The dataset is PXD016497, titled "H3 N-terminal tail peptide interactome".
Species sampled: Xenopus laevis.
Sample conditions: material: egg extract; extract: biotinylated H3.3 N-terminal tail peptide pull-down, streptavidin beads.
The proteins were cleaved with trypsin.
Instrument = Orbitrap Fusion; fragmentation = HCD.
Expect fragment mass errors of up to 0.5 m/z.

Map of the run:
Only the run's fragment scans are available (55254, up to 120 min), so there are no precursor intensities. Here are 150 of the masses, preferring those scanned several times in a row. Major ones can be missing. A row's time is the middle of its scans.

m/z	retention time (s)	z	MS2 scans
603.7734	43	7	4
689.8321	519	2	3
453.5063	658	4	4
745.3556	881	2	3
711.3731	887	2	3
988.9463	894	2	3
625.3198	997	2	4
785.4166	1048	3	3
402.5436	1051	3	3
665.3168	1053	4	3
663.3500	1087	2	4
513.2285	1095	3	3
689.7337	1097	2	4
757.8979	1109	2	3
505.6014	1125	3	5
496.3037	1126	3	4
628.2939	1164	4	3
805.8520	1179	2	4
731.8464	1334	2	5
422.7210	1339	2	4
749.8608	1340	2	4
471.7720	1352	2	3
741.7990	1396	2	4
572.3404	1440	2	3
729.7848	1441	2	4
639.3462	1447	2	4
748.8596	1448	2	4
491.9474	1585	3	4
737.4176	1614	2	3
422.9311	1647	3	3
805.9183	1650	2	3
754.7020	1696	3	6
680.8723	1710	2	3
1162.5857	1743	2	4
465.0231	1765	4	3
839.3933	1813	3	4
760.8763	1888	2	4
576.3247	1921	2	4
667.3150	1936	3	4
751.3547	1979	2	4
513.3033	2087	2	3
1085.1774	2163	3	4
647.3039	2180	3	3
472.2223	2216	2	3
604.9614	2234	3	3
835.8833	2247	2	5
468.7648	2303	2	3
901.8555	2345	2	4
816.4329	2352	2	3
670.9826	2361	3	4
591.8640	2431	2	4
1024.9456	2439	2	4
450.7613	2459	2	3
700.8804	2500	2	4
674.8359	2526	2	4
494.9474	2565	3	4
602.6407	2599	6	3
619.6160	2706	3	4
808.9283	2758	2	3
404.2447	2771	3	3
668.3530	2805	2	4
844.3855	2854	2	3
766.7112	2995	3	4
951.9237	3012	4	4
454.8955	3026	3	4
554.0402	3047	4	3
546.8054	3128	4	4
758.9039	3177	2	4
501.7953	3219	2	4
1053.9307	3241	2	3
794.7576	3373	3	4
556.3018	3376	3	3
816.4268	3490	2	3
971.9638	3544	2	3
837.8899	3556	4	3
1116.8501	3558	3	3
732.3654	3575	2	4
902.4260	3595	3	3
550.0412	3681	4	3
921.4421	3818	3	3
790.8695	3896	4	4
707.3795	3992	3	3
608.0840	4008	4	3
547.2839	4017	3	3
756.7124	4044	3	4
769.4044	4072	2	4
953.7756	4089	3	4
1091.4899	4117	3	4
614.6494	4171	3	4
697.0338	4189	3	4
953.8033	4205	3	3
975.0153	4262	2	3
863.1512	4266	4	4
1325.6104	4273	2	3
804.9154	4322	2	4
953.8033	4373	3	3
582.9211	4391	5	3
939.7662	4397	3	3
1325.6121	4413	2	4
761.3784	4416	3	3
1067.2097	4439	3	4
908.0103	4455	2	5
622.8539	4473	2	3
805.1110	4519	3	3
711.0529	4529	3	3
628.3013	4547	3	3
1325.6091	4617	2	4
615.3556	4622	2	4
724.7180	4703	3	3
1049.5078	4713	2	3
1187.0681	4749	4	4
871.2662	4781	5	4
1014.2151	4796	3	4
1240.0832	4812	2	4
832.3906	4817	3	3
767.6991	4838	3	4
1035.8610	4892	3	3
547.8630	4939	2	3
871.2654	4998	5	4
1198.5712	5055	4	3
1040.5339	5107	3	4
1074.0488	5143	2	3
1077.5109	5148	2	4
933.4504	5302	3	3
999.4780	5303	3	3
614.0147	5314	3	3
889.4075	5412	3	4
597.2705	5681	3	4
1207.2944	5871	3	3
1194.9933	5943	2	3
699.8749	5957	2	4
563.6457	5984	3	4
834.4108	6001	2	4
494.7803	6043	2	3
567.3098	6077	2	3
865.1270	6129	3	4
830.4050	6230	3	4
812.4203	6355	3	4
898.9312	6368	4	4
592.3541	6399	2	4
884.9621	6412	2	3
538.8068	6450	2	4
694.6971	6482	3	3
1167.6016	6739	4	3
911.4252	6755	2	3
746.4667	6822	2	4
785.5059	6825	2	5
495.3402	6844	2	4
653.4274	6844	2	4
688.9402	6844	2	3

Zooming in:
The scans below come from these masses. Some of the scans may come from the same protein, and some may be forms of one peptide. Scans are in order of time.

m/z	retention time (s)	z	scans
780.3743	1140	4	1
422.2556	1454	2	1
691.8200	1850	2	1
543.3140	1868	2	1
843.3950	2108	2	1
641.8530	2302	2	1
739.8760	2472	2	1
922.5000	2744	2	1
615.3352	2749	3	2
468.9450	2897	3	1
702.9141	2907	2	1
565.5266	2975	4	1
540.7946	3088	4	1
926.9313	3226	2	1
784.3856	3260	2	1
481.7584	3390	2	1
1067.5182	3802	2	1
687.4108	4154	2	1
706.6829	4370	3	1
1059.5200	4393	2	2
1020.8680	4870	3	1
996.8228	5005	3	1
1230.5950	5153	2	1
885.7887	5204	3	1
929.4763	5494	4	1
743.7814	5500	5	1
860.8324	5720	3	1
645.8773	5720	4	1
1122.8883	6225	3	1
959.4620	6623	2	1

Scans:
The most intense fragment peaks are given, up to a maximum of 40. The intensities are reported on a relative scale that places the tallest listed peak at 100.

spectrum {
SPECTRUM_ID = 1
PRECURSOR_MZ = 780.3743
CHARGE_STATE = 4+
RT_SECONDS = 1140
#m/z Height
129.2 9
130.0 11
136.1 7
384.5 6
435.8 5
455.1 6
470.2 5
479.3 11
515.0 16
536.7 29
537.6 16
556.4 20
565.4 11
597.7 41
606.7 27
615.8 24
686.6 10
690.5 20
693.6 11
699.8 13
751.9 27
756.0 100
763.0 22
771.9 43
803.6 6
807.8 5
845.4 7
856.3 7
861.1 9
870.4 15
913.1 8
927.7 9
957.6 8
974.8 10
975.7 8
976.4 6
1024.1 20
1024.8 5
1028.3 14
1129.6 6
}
Putative peptide: unknown

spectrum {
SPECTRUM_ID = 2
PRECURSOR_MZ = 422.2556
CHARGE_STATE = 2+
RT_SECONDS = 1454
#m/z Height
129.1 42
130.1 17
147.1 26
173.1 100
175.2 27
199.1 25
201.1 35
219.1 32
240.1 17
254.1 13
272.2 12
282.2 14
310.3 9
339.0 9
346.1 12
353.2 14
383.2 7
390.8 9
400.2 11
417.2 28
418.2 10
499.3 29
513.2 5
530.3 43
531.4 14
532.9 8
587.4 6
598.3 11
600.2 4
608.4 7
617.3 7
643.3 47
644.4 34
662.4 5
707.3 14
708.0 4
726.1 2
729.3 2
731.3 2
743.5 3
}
Putative peptide: unknown

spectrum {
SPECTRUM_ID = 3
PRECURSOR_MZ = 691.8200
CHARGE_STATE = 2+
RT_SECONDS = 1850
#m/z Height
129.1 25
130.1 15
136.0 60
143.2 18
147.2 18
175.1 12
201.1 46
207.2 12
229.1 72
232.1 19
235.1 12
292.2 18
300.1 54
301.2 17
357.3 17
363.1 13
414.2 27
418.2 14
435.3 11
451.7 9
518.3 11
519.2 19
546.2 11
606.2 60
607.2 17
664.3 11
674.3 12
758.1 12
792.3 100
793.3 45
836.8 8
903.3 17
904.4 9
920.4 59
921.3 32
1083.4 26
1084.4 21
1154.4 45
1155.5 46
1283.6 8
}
Putative peptide: VEAYQWSTGEGR 99%
What each peak is: y(1) at 175.1 | y(2) at 232.1 | y(4) at 418.2 | y(5) at 519.2 | y(6) at 606.2 | y(7) at 792.3 | y(8) at 920.4 | y(9) at 1083.4 | y(10) at 1154.4 | y(11) at 1283.6 | b(2) at 229.1 | b(3) at 300.1 | y(8)-NH3 at 903.3 | y(8)-H2O 2+ at 451.7 | a(2) at 201.1 | a(4) at 435.3 | imm Y at 136.0 | y(6) 13C at 607.2 | y(7) 13C at 793.3 | y(8)-NH3 13C at 904.4 | y(8) 13C at 921.3 | y(9) 13C at 1084.4

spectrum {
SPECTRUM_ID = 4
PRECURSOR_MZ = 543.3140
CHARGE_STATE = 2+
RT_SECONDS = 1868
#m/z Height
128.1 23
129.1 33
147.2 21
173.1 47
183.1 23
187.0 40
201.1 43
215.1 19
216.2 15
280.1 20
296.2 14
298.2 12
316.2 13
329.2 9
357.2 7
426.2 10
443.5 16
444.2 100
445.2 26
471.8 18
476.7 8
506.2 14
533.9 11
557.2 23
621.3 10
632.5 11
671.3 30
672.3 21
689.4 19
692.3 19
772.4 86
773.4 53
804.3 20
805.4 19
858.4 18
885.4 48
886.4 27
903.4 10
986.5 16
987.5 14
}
Putative peptide: VTITNLPAEK 99%
What each peak is: y(1) at 147.2 | y(4) at 444.2 | y(5) at 557.2 | y(6) at 671.3 | y(7) at 772.4 | y(8) at 885.4 | y(8) 2+ at 443.5 | y(9) at 986.5 | b(2) at 201.1 | y(1)-H2O at 129.1 | y(3)-H2O at 329.2 | y(4)-H2O at 426.2 | b(2)-H2O at 183.1 | b(3)-H2O at 296.2 | a(2) at 173.1 | y(4) 13C at 445.2 | y(7) 13C at 773.4 | y(8) 13C at 886.4

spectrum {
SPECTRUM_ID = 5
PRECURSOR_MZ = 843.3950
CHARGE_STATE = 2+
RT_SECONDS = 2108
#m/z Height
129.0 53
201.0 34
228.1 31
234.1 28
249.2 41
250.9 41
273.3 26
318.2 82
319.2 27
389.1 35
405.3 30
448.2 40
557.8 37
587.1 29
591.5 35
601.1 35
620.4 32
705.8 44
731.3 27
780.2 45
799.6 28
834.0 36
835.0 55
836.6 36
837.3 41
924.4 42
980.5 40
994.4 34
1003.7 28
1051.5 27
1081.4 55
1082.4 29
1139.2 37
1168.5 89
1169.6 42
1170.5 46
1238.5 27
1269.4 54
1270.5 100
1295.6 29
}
Putative peptide: FGIVTSSASGTDDTEAK 90%
What each peak is: y(4) at 448.2 | y(10) at 994.4 | y(11) at 1081.4 | y(12) at 1168.5 | y(13) at 1269.4 | b(3) at 318.2 | b(13) at 1238.5 | y(1)-H2O at 129.0 | parent-H2O 2+ at 834.0 | y(11) 13C at 1082.4 | y(12) 13C at 1169.6

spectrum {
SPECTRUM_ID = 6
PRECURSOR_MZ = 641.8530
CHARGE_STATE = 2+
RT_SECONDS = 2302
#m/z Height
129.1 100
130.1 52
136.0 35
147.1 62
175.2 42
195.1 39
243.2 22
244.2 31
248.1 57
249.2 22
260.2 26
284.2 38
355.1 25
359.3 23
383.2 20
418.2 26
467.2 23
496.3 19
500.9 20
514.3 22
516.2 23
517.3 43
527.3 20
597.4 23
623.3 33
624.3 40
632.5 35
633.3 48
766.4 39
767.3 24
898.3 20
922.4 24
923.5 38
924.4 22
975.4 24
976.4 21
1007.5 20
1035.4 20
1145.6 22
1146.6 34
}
Putative peptide: HGLTEIDVGITK 99%
What each peak is: y(1) at 147.1 | y(2) at 248.1 | y(4) at 418.2 | y(5) at 517.3 | y(6) at 632.5 | y(9) at 975.4 | y(11) at 1145.6 | b(2) at 195.1 | b(7) at 766.4 | b(9) at 922.4 | b(10) at 1035.4 | y(1)-H2O at 129.1 | a(10) at 1007.5 | b(7) 13C at 767.3

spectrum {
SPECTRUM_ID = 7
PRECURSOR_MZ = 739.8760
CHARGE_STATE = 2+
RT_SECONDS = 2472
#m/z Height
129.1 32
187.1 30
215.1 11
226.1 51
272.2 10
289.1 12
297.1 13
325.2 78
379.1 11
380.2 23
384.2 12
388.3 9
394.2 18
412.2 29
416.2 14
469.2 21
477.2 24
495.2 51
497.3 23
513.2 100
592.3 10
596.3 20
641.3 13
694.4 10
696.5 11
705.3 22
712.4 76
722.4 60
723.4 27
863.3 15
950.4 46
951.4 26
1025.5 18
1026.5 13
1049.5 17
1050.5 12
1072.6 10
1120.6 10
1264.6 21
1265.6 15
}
Putative peptide: TLGSAVSSALTSDNR 99%
What each peak is: y(2) at 289.1 | y(5) at 592.3 | y(6) at 705.3 | y(8) at 863.3 | y(9) at 950.4 | y(10) at 1049.5 | y(11) at 1120.6 | y(13) at 1264.6 | b(2) at 215.1 | b(3) at 272.2 | b(5)-H2O at 412.2 | a(2) at 187.1 | y(9) 13C at 951.4 | y(10) 13C at 1050.5 | y(13) 13C at 1265.6

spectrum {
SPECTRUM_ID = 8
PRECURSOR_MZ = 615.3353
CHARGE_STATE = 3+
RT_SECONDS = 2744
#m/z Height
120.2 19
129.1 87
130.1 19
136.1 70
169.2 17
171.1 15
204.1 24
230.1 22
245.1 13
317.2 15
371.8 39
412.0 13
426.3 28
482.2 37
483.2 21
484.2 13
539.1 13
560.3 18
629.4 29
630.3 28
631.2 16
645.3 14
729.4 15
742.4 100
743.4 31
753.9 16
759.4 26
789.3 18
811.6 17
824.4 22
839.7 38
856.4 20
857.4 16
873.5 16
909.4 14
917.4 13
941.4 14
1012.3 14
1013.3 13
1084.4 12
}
Putative peptide: TKPVTFDQANPSQILGK 99%
What each peak is: y(2) at 204.1 | y(3) at 317.2 | y(6) at 645.3 | y(7) at 742.4 | y(7) 2+ at 371.8 | y(8) at 856.4 | y(14) 2+ at 759.4 | b(2) at 230.1 | b(4) at 426.3 | b(7) at 789.3 | b(8) at 917.4 | y(1)-H2O at 129.1 | y(7) 13C at 743.4

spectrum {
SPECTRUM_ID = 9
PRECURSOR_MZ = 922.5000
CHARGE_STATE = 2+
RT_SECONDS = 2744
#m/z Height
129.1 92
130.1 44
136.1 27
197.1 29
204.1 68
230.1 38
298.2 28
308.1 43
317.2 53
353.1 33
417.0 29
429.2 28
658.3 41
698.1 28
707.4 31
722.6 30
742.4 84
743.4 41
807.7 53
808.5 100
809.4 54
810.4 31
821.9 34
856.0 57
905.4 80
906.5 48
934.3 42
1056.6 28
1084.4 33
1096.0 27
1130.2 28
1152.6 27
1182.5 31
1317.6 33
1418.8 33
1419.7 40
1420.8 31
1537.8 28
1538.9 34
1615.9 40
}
The same neutral mass as scan 8, at another charge and at about the same time. Recurring here: scan 8's b(2), y(2), y(3) and y(7).
Putative peptide: TKPVTFDQANPSQILGK 99%
What each peak is: y(2) at 204.1 | y(3) at 317.2 | y(7) at 742.4 | y(8) 2+ at 429.2 | y(12) at 1317.6 | y(13) at 1418.8 | b(2) at 230.1 | y(1)-H2O at 129.1 | y(11)-H2O at 1152.6 | y(7) 13C at 743.4

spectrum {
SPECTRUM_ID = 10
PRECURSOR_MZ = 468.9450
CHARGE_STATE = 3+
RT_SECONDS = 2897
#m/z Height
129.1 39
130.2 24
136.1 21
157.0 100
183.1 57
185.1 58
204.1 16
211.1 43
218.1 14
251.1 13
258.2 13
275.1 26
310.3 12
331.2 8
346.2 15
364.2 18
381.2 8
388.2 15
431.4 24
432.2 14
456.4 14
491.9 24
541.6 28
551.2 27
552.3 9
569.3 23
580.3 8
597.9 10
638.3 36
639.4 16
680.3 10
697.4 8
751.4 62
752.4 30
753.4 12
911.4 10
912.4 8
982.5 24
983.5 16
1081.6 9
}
Putative peptide: IPLVADVQHTIAK 99%
What each peak is: y(2) at 218.1 | y(3) at 331.2 | y(5) at 569.3 | y(6) at 697.4 | y(8) at 911.4 | y(8) 2+ at 456.4 | y(9) at 982.5 | y(9) 2+ at 491.9 | y(10) at 1081.6 | y(10) 2+ at 541.6 | y(11) 2+ at 597.9 | y(12) 3+ at 431.4 | b(2) at 211.1 | y(1)-H2O at 129.1 | a(2) at 183.1 | y(9) 13C at 983.5

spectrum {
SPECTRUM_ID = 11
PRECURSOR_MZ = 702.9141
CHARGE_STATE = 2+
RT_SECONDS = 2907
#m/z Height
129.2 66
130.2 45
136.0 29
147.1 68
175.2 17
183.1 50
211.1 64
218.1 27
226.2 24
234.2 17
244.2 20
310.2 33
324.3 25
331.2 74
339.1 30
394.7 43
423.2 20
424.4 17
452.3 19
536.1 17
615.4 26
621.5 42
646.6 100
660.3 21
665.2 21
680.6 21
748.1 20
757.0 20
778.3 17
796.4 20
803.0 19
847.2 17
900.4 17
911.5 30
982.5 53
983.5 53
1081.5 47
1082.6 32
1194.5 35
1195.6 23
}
The same neutral mass as scan 10, in a different charge state and at about the same time. Shared peaks include that scan's b(2), y(2), y(3), y(8), y(9) and y(10).
Putative peptide: IPLVADVQHTIAK 99%
What each peak is: y(1) at 147.1 | y(2) at 218.1 | y(3) at 331.2 | y(7) at 796.4 | y(8) at 911.5 | y(9) at 982.5 | y(10) at 1081.5 | y(11) at 1194.5 | y(12) 2+ at 646.6 | b(2) at 211.1 | b(3) at 324.3 | b(4) at 423.2 | a(2) at 183.1 | y(10) 13C at 1082.6 | y(11) 13C at 1195.6

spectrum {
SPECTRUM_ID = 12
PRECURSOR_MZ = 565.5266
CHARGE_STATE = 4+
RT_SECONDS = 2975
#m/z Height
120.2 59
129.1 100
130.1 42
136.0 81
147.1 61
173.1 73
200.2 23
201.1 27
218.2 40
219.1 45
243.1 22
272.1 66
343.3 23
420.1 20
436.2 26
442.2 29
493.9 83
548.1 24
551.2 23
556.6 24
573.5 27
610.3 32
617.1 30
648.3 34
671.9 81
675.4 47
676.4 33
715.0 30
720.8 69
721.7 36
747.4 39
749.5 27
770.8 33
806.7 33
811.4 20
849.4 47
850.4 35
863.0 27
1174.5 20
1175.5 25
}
Putative peptide: ENCIKSGSPASKGGSHAVECGLK 90%; else VFDRNDYYTVHGGDALFAAK 5%
Different peptides fit this precursor.
What each peak is, taking the likeliest candidate: y(1) at 147.1 | y(4) at 420.1 | y(6) at 648.3 | y(15) 2+ at 720.8 | b(6) at 675.4 | b(16) 2+ at 770.8 | b(17) 2+ at 806.7 | y(1)-H2O at 129.1 | y(2)-NH3 at 243.1 | b(4)-H2O at 442.2

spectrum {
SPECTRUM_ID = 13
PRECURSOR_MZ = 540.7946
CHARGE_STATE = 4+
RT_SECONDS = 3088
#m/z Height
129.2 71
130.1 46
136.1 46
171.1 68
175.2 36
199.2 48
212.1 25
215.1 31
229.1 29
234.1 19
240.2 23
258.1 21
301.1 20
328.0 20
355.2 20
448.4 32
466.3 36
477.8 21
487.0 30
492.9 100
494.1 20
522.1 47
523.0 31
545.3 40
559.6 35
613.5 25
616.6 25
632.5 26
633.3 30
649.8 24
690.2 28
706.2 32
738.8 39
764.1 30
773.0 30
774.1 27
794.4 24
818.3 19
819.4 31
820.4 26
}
Putative peptide: no reliable match

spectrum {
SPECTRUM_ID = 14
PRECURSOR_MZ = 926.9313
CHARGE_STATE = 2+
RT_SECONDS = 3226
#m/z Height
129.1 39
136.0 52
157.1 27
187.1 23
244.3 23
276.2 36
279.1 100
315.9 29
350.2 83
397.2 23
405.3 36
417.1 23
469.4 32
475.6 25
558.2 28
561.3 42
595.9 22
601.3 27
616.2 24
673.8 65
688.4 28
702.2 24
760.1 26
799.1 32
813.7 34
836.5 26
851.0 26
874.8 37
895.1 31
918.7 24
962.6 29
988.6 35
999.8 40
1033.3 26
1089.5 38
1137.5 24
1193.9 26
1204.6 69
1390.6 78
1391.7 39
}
Putative peptide: YDALGEDTNAELGVETR 99%
What each peak is: y(2) at 276.2 | y(3) at 405.3 | y(5) at 561.3 | y(9) at 988.6 | y(10) at 1089.5 | y(11) at 1204.6 | y(13) at 1390.6 | b(2) at 279.1 | b(3) at 350.2 | y(1)-H2O at 157.1 | y(16)-H2O 2+ at 836.5 | b(10)-NH3 at 1033.3 | y(13) 13C at 1391.7

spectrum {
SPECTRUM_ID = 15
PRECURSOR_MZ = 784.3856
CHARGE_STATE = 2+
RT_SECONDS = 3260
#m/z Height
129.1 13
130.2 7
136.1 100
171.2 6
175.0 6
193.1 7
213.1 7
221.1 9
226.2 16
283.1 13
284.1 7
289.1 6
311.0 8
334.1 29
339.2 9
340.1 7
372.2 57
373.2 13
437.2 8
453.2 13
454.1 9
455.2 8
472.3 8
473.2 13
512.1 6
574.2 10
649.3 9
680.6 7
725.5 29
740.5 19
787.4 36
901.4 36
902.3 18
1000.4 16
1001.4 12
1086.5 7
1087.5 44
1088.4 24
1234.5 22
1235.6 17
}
Putative peptide: LGYFSVDPDTTPQK 99%
What each peak is: y(3) at 372.2 | y(4) at 473.2 | y(5) at 574.2 | y(8) at 901.4 | y(9) at 1000.4 | y(10) at 1087.5 | y(11) at 1234.5 | b(2) at 171.2 | b(3) at 334.1 | y(1)-H2O at 129.1 | b(6)-H2O at 649.3 | a(4) at 453.2 | imm Y at 136.1 | y(3) 13C at 373.2 | y(8) 13C at 902.3 | y(9) 13C at 1001.4 | y(10) 13C at 1088.4 | y(11) 13C at 1235.6

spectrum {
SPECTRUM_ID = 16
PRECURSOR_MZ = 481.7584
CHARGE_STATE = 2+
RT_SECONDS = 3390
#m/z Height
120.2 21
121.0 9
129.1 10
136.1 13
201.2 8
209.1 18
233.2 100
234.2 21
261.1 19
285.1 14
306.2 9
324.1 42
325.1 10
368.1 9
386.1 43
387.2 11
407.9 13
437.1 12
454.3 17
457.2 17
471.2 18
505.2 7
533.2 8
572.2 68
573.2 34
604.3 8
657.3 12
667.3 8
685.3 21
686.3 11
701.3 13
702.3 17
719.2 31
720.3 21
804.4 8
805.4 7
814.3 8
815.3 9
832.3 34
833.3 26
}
Putative peptide: none found

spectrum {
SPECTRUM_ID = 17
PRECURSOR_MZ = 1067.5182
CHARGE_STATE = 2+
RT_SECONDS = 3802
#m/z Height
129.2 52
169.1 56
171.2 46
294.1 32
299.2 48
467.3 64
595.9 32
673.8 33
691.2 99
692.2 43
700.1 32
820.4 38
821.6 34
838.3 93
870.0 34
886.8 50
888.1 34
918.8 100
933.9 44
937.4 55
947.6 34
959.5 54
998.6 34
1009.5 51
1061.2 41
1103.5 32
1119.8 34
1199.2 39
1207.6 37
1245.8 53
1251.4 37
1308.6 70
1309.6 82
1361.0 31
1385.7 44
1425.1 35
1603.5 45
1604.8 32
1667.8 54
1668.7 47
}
Putative peptide: IGQPAPDFTAQAVM[+15.9949]PDGQFK 99%
What each peak is: y(2) at 294.1 | y(6) at 691.2 | y(7) at 838.3 | y(8) at 937.4 | y(11) at 1207.6 | y(12) at 1308.6 | y(15) at 1667.8 | y(16) 2+ at 870.0 | b(2) at 171.2 | b(3) at 299.2 | b(5) at 467.3 | b(10) at 998.6 | y(1)-H2O at 129.2 | y(6) 13C at 692.2 | y(15) 13C at 1668.7

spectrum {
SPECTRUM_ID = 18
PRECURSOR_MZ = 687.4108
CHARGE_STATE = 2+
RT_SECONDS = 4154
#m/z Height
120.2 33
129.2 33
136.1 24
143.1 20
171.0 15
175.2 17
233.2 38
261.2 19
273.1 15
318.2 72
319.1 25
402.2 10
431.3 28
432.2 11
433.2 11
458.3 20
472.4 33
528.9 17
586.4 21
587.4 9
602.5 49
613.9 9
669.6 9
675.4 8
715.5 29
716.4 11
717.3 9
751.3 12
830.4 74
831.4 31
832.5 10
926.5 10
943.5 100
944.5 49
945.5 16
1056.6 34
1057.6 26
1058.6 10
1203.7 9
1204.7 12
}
Putative peptide: GLFIIDEKGILR 99%
What each peak is: y(1) at 175.2 | y(4) at 458.3 | y(5) at 586.4 | y(6) at 715.5 | y(7) at 830.4 | y(8) at 943.5 | y(8) 2+ at 472.4 | y(9) at 1056.6 | y(9) 2+ at 528.9 | y(10) at 1203.7 | y(10) 2+ at 602.5 | b(2) at 171.0 | b(3) at 318.2 | b(4) at 431.3 | y(8)-NH3 at 926.5 | a(2) at 143.1 | imm F at 120.2 | b(4) 13C at 432.2 | y(5) 13C at 587.4 | y(6) 13C at 716.4 | y(7) 13C at 831.4 | y(8) 13C at 944.5 | y(9) 13C at 1057.6

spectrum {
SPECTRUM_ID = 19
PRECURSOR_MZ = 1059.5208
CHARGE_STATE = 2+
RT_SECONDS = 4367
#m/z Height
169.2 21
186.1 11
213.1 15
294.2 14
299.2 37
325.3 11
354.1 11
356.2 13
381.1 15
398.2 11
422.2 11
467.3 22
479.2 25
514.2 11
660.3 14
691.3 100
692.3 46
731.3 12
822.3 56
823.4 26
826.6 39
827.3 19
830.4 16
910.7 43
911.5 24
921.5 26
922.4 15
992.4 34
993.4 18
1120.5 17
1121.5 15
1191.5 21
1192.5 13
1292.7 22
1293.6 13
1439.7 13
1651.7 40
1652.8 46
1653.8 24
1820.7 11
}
Relative to scan 17, this peptide measures about 15.99 Da lighter. Recurring here: that scan's b(3), b(5), y(2) and y(6). Moved by the same mass: scan 17's y(7) to 822.3, y(8) to 921.5, y(11) to 1191.5, y(12) to 1292.7, y(15) to 1651.7.
Putative peptide: IGQPAPDFTAQAVMPDGQFK 99%
What each peak is: y(2) at 294.2 | y(3) at 422.2 | y(4) at 479.2 | y(6) at 691.3 | y(7) at 822.3 | y(8) at 921.5 | y(9) at 992.4 | y(10) at 1120.5 | y(11) at 1191.5 | y(12) at 1292.7 | y(13) at 1439.7 | y(15) at 1651.7 | y(17) 2+ at 910.7 | b(3) at 299.2 | b(5) at 467.3 | y(15) 2+ or b(8) at 826.6 | y(6) 13C at 692.3 | y(7) 13C at 823.4 | y(8) 13C at 922.4 | y(9) 13C at 993.4 | y(10) 13C at 1121.5 | y(11) 13C at 1192.5 | y(12) 13C at 1293.6 | y(15) 13C at 1652.8

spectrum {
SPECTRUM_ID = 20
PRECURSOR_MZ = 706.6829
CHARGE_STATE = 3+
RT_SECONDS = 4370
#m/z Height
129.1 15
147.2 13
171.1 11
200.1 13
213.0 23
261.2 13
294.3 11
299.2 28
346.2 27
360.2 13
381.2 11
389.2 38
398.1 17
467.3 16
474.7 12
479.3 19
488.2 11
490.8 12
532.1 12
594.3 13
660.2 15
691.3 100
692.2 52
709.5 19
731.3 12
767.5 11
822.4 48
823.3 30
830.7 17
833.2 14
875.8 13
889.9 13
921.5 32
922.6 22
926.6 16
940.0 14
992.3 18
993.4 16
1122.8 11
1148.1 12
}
The same neutral mass as scan 19, at another charge and at about the same time. Recurring here: that scan's b(3), b(5), y(2), y(4), y(6), y(7) and y(8).
Putative peptide: IGQPAPDFTAQAVMPDGQFK 99%
What each peak is: y(1) at 147.2 | y(2) at 294.3 | y(4) at 479.3 | y(5) at 594.3 | y(6) at 691.3 | y(6) 2+ at 346.2 | y(7) at 822.4 | y(8) at 921.5 | b(2) at 171.1 | b(3) at 299.2 | b(5) at 467.3 | y(1)-H2O at 129.1 | b(10)-H2O 2+ at 490.8 | y(6) 13C at 692.2 | y(7) 13C at 823.3 | y(8) 13C at 922.6

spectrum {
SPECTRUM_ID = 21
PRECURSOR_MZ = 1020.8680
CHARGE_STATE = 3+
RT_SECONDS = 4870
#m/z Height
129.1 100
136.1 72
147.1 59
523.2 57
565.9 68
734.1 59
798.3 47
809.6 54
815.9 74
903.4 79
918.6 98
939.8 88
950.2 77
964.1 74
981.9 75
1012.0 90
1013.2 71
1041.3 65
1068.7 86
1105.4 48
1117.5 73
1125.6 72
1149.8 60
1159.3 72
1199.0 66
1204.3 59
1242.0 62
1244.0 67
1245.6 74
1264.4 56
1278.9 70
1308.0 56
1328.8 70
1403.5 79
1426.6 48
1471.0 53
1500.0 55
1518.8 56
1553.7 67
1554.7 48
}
Putative peptide: unknown

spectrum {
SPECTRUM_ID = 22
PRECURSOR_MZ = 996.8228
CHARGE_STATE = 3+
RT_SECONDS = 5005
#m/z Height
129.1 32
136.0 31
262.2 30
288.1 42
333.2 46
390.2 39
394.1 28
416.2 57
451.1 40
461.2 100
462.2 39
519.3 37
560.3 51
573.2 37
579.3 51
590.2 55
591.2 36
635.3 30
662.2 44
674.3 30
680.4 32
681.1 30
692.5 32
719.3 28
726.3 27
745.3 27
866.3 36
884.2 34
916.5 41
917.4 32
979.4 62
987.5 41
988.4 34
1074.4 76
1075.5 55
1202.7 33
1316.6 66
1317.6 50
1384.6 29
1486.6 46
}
Putative peptide: NFQEAQSQLNQAAAGLNQSANELVQASR picked at isotope +1 50%; else NFQEAQ[+0.9840]SQLNQAAAGLNQSANELVQASR 30%
What each peak is, taking the likeliest candidate: y(2) at 262.2 | y(3) at 333.2 | y(4) at 461.2 | y(5) at 560.3 | y(8) at 916.5 | y(9) at 987.5 | y(10) at 1074.4 | y(11) at 1202.7 | y(12) at 1316.6 | y(14) at 1486.6 | b(3) at 390.2 | b(4) at 519.3 | b(5) at 590.2 | b(5)-NH3 at 573.2 | b(7)-H2O 2+ at 394.1 | y(4) 13C at 462.2 | y(10) 13C at 1075.5 | y(12) 13C at 1317.6

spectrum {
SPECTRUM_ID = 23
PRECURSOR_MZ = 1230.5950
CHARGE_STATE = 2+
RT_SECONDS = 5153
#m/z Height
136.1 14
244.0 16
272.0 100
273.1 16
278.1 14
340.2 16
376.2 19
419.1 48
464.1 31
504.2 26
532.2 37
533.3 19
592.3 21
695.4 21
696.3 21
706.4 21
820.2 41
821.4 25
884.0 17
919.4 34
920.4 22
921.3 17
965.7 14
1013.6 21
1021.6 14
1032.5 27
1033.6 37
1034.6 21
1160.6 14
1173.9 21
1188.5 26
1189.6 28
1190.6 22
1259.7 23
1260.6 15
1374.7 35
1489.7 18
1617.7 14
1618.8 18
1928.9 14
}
Putative peptide: DGVFLYFEDNAGVIVN[+0.9840]NKGEMK 65%; else DGVFLYFEDN[+0.9840]AGVIVNNKGEMK 20%; else DGVFLYFEDNAGVIVNN[+0.9840]KGEMK 10%
These differ only in where the modification sits.
What each peak is, taking the likeliest candidate: y(2) at 278.1 | y(4) at 464.1 | y(5) at 592.3 | y(6) at 706.4 | y(7) at 821.4 | y(8) at 920.4 | y(9) at 1033.6 | y(11) at 1189.6 | y(12) at 1260.6 | y(13) at 1374.7 | y(14) at 1489.7 | y(15) at 1618.8 | y(17) at 1928.9 | y(18) 2+ at 1021.6 | b(3) at 272.0 | b(4) at 419.1 | b(5) at 532.2 | b(6) at 695.4 | a(3) at 244.0 | a(5) at 504.2 | imm Y at 136.1 | y(8) 13C at 921.3 | y(9) 13C at 1034.6 | y(11) 13C at 1190.6

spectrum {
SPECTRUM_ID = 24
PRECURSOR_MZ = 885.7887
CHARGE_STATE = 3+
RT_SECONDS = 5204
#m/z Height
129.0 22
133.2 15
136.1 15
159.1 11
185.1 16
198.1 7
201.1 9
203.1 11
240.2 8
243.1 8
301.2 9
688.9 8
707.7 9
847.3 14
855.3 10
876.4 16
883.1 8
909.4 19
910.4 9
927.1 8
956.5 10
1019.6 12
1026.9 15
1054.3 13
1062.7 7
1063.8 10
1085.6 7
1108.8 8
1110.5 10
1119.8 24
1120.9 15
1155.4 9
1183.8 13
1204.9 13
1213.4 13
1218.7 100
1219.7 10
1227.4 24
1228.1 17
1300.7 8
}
Putative peptide: GSAITGPVAKECADLWPRIASNAGSIA 90%
What each peak is: y(2) at 203.1 | b(14) at 1300.7 | b(15) 2+ at 707.7 | b(18) 2+ at 927.1 | b(21) 2+ at 1062.7 | b(22) 2+ at 1119.8 | b(24) 2+ at 1183.8 | b(25) 2+ at 1227.4 | y(2)-H2O at 185.1 | b(3)-H2O at 198.1 | b(22)-H2O 2+ at 1110.5 | b(23) 2+ or y(23)-H2O 2+ at 1155.4 | imm W at 159.1

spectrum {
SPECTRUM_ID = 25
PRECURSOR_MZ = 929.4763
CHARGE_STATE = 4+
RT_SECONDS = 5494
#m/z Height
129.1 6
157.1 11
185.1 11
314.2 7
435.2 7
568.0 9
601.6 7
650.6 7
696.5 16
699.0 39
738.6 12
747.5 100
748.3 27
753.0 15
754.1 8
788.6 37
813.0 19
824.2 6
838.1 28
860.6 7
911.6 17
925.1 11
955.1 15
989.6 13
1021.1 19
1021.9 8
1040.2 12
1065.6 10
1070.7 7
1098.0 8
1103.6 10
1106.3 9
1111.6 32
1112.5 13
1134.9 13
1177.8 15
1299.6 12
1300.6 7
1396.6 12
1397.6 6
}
Putative peptide: ALEATIEHIRQELAVFSSPEPPPHTSTPEDFIR 99%
What each peak is: y(3) at 435.2 | y(9) at 1065.6 | y(10) 2+ at 601.6 | y(11) at 1299.6 | y(11) 2+ at 650.6 | y(12) at 1396.6 | y(12) 2+ at 699.0 | y(13) 2+ at 747.5 | y(15) 2+ at 860.6 | y(18) 2+ at 1021.1 | y(19) 2+ at 1070.7 | y(20) 2+ at 1106.3 | y(31) 3+ at 1177.8 | b(2) at 185.1 | b(3) at 314.2 | b(10) 2+ at 568.0 | b(12) 2+ at 696.5 | b(13) 2+ at 753.0 | b(14) 2+ at 788.6 | b(15) 2+ at 838.1 | b(16) 2+ at 911.6 | b(17) 2+ at 955.1 | b(20) 2+ at 1111.6 | b(18)-H2O 2+ at 989.6 | a(2) or y(1)-H2O at 157.1 | y(30) 3+ or b(10) at 1134.9 | parent-H2O 4+ at 925.1 | y(11) 13C at 1300.6 | y(12) 13C at 1397.6

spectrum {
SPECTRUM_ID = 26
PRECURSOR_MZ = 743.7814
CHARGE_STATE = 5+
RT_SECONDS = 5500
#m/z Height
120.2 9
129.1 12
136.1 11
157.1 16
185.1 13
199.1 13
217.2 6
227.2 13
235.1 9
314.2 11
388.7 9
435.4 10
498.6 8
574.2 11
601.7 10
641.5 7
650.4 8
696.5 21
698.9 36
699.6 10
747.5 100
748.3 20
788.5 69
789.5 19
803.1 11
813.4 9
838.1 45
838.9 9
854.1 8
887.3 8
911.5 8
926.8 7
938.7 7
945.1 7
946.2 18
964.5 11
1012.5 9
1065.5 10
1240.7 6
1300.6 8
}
The same neutral mass as scan 25, in a different charge state and at about the same time. The peaks in common include scan 25's b(14) 2+, b(15) 2+, b(16) 2+, y(3), y(9), y(11) 2+, y(12) 2+ and y(13) 2+.
Putative peptide: ALEATIEHIRQELAVFSSPEPPPHTSTPEDFIR 99%
What each peak is: y(3) at 435.4 | y(6) 2+ at 388.7 | y(8) at 964.5 | y(9) at 1065.5 | y(11) 2+ at 650.4 | y(12) 2+ at 698.9 | y(13) 2+ at 747.5 | b(2) at 185.1 | b(3) at 314.2 | b(12) 2+ at 696.5 | b(14) 2+ at 788.5 | b(15) 2+ at 838.1 | b(16) 2+ at 911.5 | y(11)-H2O 2+ at 641.5 | b(17)-H2O 2+ at 946.2 | y(1)-H2O or a(2) at 157.1 | y(18)-NH3 2+ or y(18)-H2O 2+ at 1012.5 | imm F at 120.2

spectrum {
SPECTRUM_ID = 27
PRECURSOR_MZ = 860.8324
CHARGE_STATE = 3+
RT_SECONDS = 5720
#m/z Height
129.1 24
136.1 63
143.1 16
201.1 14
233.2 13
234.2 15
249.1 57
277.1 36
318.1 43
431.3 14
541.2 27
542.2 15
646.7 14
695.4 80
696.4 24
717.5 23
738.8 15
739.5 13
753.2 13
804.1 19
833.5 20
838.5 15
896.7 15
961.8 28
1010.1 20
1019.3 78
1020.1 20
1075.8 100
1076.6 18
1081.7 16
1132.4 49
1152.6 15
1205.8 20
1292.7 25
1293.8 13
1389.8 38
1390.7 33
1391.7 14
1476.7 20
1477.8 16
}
Against scan 18, the neutral mass is about 1206.67 Da heavier. Recurring here: that scan's b(3) and b(4). Shifted by that mass, divided by the ion's charge: that scan's y(8) 2+ to 1075.8 (y(19) 2+ here), y(9) 2+ to 1132.4 (y(20) 2+ here), y(10) 2+ to 1205.8 (y(21) 2+ here).
Putative peptide: GLFIIDEKGILRQITINDLPVGR 90%
What each peak is: y(5) at 541.2 | y(15) 2+ at 833.5 | y(17) 2+ at 961.8 | y(18) 2+ at 1019.3 | y(19) 2+ at 1075.8 | y(19) 3+ at 717.5 | y(20) 2+ at 1132.4 | y(21) 2+ at 1205.8 | b(3) at 318.1 | b(4) at 431.3 | y(18)-H2O 2+ at 1010.1 | a(2) at 143.1 | y(21) 3+ or y(14) 2+ at 804.1

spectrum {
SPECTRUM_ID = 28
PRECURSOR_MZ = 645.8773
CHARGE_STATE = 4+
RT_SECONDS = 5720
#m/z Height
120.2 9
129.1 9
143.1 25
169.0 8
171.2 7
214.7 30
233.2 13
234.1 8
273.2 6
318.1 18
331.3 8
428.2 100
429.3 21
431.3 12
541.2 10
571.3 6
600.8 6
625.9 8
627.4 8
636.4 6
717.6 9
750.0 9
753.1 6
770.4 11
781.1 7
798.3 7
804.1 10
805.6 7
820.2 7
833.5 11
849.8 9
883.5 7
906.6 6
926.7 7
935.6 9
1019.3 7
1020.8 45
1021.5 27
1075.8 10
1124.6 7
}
Same neutral mass as scan 27, at another charge and at about the same time. The peaks in common include scan 27's b(3), b(4), y(5), y(18) 2+, y(19) 2+ and y(19) 3+.
Putative peptide: GLFIIDEKGILRQITINDLPVGR 99%
What each peak is: y(3) at 331.3 | y(4) at 428.2 | y(4) 2+ at 214.7 | y(5) at 541.2 | y(7) at 770.4 | y(8) at 883.5 | y(18) 2+ at 1019.3 | y(19) 2+ at 1075.8 | y(19) 3+ at 717.6 | b(2) at 171.2 | b(3) at 318.1 | b(4) at 431.3 | b(11) 2+ at 600.8 | b(15) 2+ at 849.8 | b(18) 2+ at 1020.8 | a(2) at 143.1 | y(21) 3+ or y(14) 2+ at 804.1 | imm F at 120.2 | y(4) 13C at 429.3

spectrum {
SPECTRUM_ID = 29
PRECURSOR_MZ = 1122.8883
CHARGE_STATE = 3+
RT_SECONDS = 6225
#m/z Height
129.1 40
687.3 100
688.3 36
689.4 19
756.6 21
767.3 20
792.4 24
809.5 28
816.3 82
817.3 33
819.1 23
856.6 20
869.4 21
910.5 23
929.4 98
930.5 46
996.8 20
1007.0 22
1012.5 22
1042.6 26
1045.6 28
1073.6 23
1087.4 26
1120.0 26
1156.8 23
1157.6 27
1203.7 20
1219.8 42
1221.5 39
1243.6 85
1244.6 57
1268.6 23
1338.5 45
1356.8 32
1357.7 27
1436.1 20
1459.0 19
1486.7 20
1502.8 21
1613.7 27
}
Putative peptide: EGISQEALHNQMQTSVQEISNLIEPMAAAAR 90%
What each peak is: y(7) at 687.3 | y(8) at 816.3 | y(9) at 929.4 | y(10) at 1042.6 | y(12) at 1243.6 | y(13) at 1356.8 | y(15) at 1613.7 | b(12) at 1338.5 | b(22) 2+ at 1219.8 | b(15)-H2O 2+ at 819.1 | b(18)-H2O 2+ at 996.8 | y(7) 13C at 688.3 | y(8) 13C at 817.3 | y(9) 13C at 930.5 | y(12) 13C at 1244.6 | y(13) 13C at 1357.7

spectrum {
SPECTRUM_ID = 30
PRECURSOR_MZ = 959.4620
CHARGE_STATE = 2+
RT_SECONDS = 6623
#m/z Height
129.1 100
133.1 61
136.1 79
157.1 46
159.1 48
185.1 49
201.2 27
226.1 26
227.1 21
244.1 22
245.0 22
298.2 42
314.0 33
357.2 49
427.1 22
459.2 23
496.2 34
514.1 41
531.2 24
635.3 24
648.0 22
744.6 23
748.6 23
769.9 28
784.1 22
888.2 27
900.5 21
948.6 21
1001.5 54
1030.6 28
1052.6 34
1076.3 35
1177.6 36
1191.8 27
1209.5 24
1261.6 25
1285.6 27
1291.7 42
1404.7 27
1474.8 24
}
Putative peptide: [-17.0265]-QADESLNFEEQILEAAK 90%
What each peak is: y(5) at 531.2 | y(9) at 1030.6 | y(10) at 1177.6 | y(11) at 1291.7 | y(12) at 1404.7 | b(3) at 298.2 | b(4) at 427.1 | b(5) at 514.1 | b(8) at 888.2 | y(1)-H2O at 129.1 | y(2)-NH3 at 201.2 | y(13)-NH3 at 1474.8 | b(5)-H2O at 496.2

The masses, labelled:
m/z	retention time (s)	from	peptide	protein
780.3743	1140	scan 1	unknown	-
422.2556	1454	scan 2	unknown	-
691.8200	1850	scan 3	VEAYQWSTGEGR	plaa
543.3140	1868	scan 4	VTITNLPAEK	Glutamine--tRNA ligase (A0A974HMJ7)
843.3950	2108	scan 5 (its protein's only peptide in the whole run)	FGIVTSSASGTDDTEAK	sarnp.S (rests on one peptide)
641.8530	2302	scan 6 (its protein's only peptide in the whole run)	HGLTEIDVGITK	pus7.L (rests on one peptide)
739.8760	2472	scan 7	TLGSAVSSALTSDNR	pcm1
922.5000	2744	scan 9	TKPVTFDQANPSQILGK	plaa
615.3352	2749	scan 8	TKPVTFDQANPSQILGK	plaa
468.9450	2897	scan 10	IPLVADVQHTIAK	prdx1.L
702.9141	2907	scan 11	IPLVADVQHTIAK	prdx1.L
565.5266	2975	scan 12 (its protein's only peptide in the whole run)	ENCIKSGSPASKGGSHAVECGLK	Oocyte zinc finger protein XlCOF7.1-like (A0A8J0U3Y8) (rests on one peptide)
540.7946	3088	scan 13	unknown	-
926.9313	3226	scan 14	YDALGEDTNAELGVETR	nop58.S
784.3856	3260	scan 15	LGYFSVDPDTTPQK	a variant or close relative of Glutamine--tRNA ligase (A0A974HMJ7)
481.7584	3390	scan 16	unknown	-
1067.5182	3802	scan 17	IGQPAPDFTAQAVM[+15.9949]PDGQFK	a variant or close relative of prdx1.L
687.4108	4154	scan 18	GLFIIDEKGILR	prdx1.L
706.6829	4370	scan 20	IGQPAPDFTAQAVMPDGQFK	a variant or close relative of prdx1.L
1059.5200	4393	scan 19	IGQPAPDFTAQAVMPDGQFK	a variant or close relative of prdx1.L
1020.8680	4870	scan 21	unknown	-
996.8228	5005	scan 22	NFQEAQSQLNQAAAGLNQSANELVQASR picked at isotope +1 (only a guess)	Talin-1 isoform X1 (A0A8J1LD42), if the peptide is right
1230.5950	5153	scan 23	DGVFLYFEDNAGVIVN[+0.9840]NKGEMK (site uncertain)	rpl23.S
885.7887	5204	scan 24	GSAITGPVAKECADLWPRIASNAGSIA	rpl23.S
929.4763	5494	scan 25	ALEATIEHIRQELAVFSSPEPPPHTSTPEDFIR	Talin-1 isoform X1 (A0A8J1LD42)
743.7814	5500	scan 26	ALEATIEHIRQELAVFSSPEPPPHTSTPEDFIR	Talin-1 isoform X1 (A0A8J1LD42)
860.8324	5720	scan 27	GLFIIDEKGILRQITINDLPVGR	prdx1.L
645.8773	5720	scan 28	GLFIIDEKGILRQITINDLPVGR	prdx1.L
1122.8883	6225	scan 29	EGISQEALHNQMQTSVQEISNLIEPMAAAAR	Talin-1 isoform X1 (A0A8J1LD42)
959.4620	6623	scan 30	[-17.0265]-QADESLNFEEQILEAAK	Talin-1 isoform X1 (A0A8J1LD42)

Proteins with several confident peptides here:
- Scans 3, 8 and 9: 2 peptides of Phospholipase A-2-activating protein (plaa, Q6GM65). These scans cover residues 368-379 and 542-558 of its 799 residues.
- Scans 4 and 15: 2 peptides of Glutamine--tRNA ligase (XELAEV_18025932mg, A0A974HMJ7) or of its close relatives.
- Scans 10, 11, 17, 18, 19, 20, 27 and 28: 4 peptides of thioredoxin-dependent peroxiredoxin (prdx1.L, Q6IND2) or of its close relatives.
- Scans 23 and 24: 2 peptides of Large ribosomal subunit protein uL14 (rpl23.S, Q6GNH1). These scans cover residues 92-140 of its 140 residues.
- Scans 25, 26, 29 and 30: 3 peptides of Talin-1 isoform X1 (LOC733283, A0A8J1LD42). These scans cover residues 1708-1738, 2162-2194 and 2351-2367 of its 2558 residues. Scan 22 may belong here too.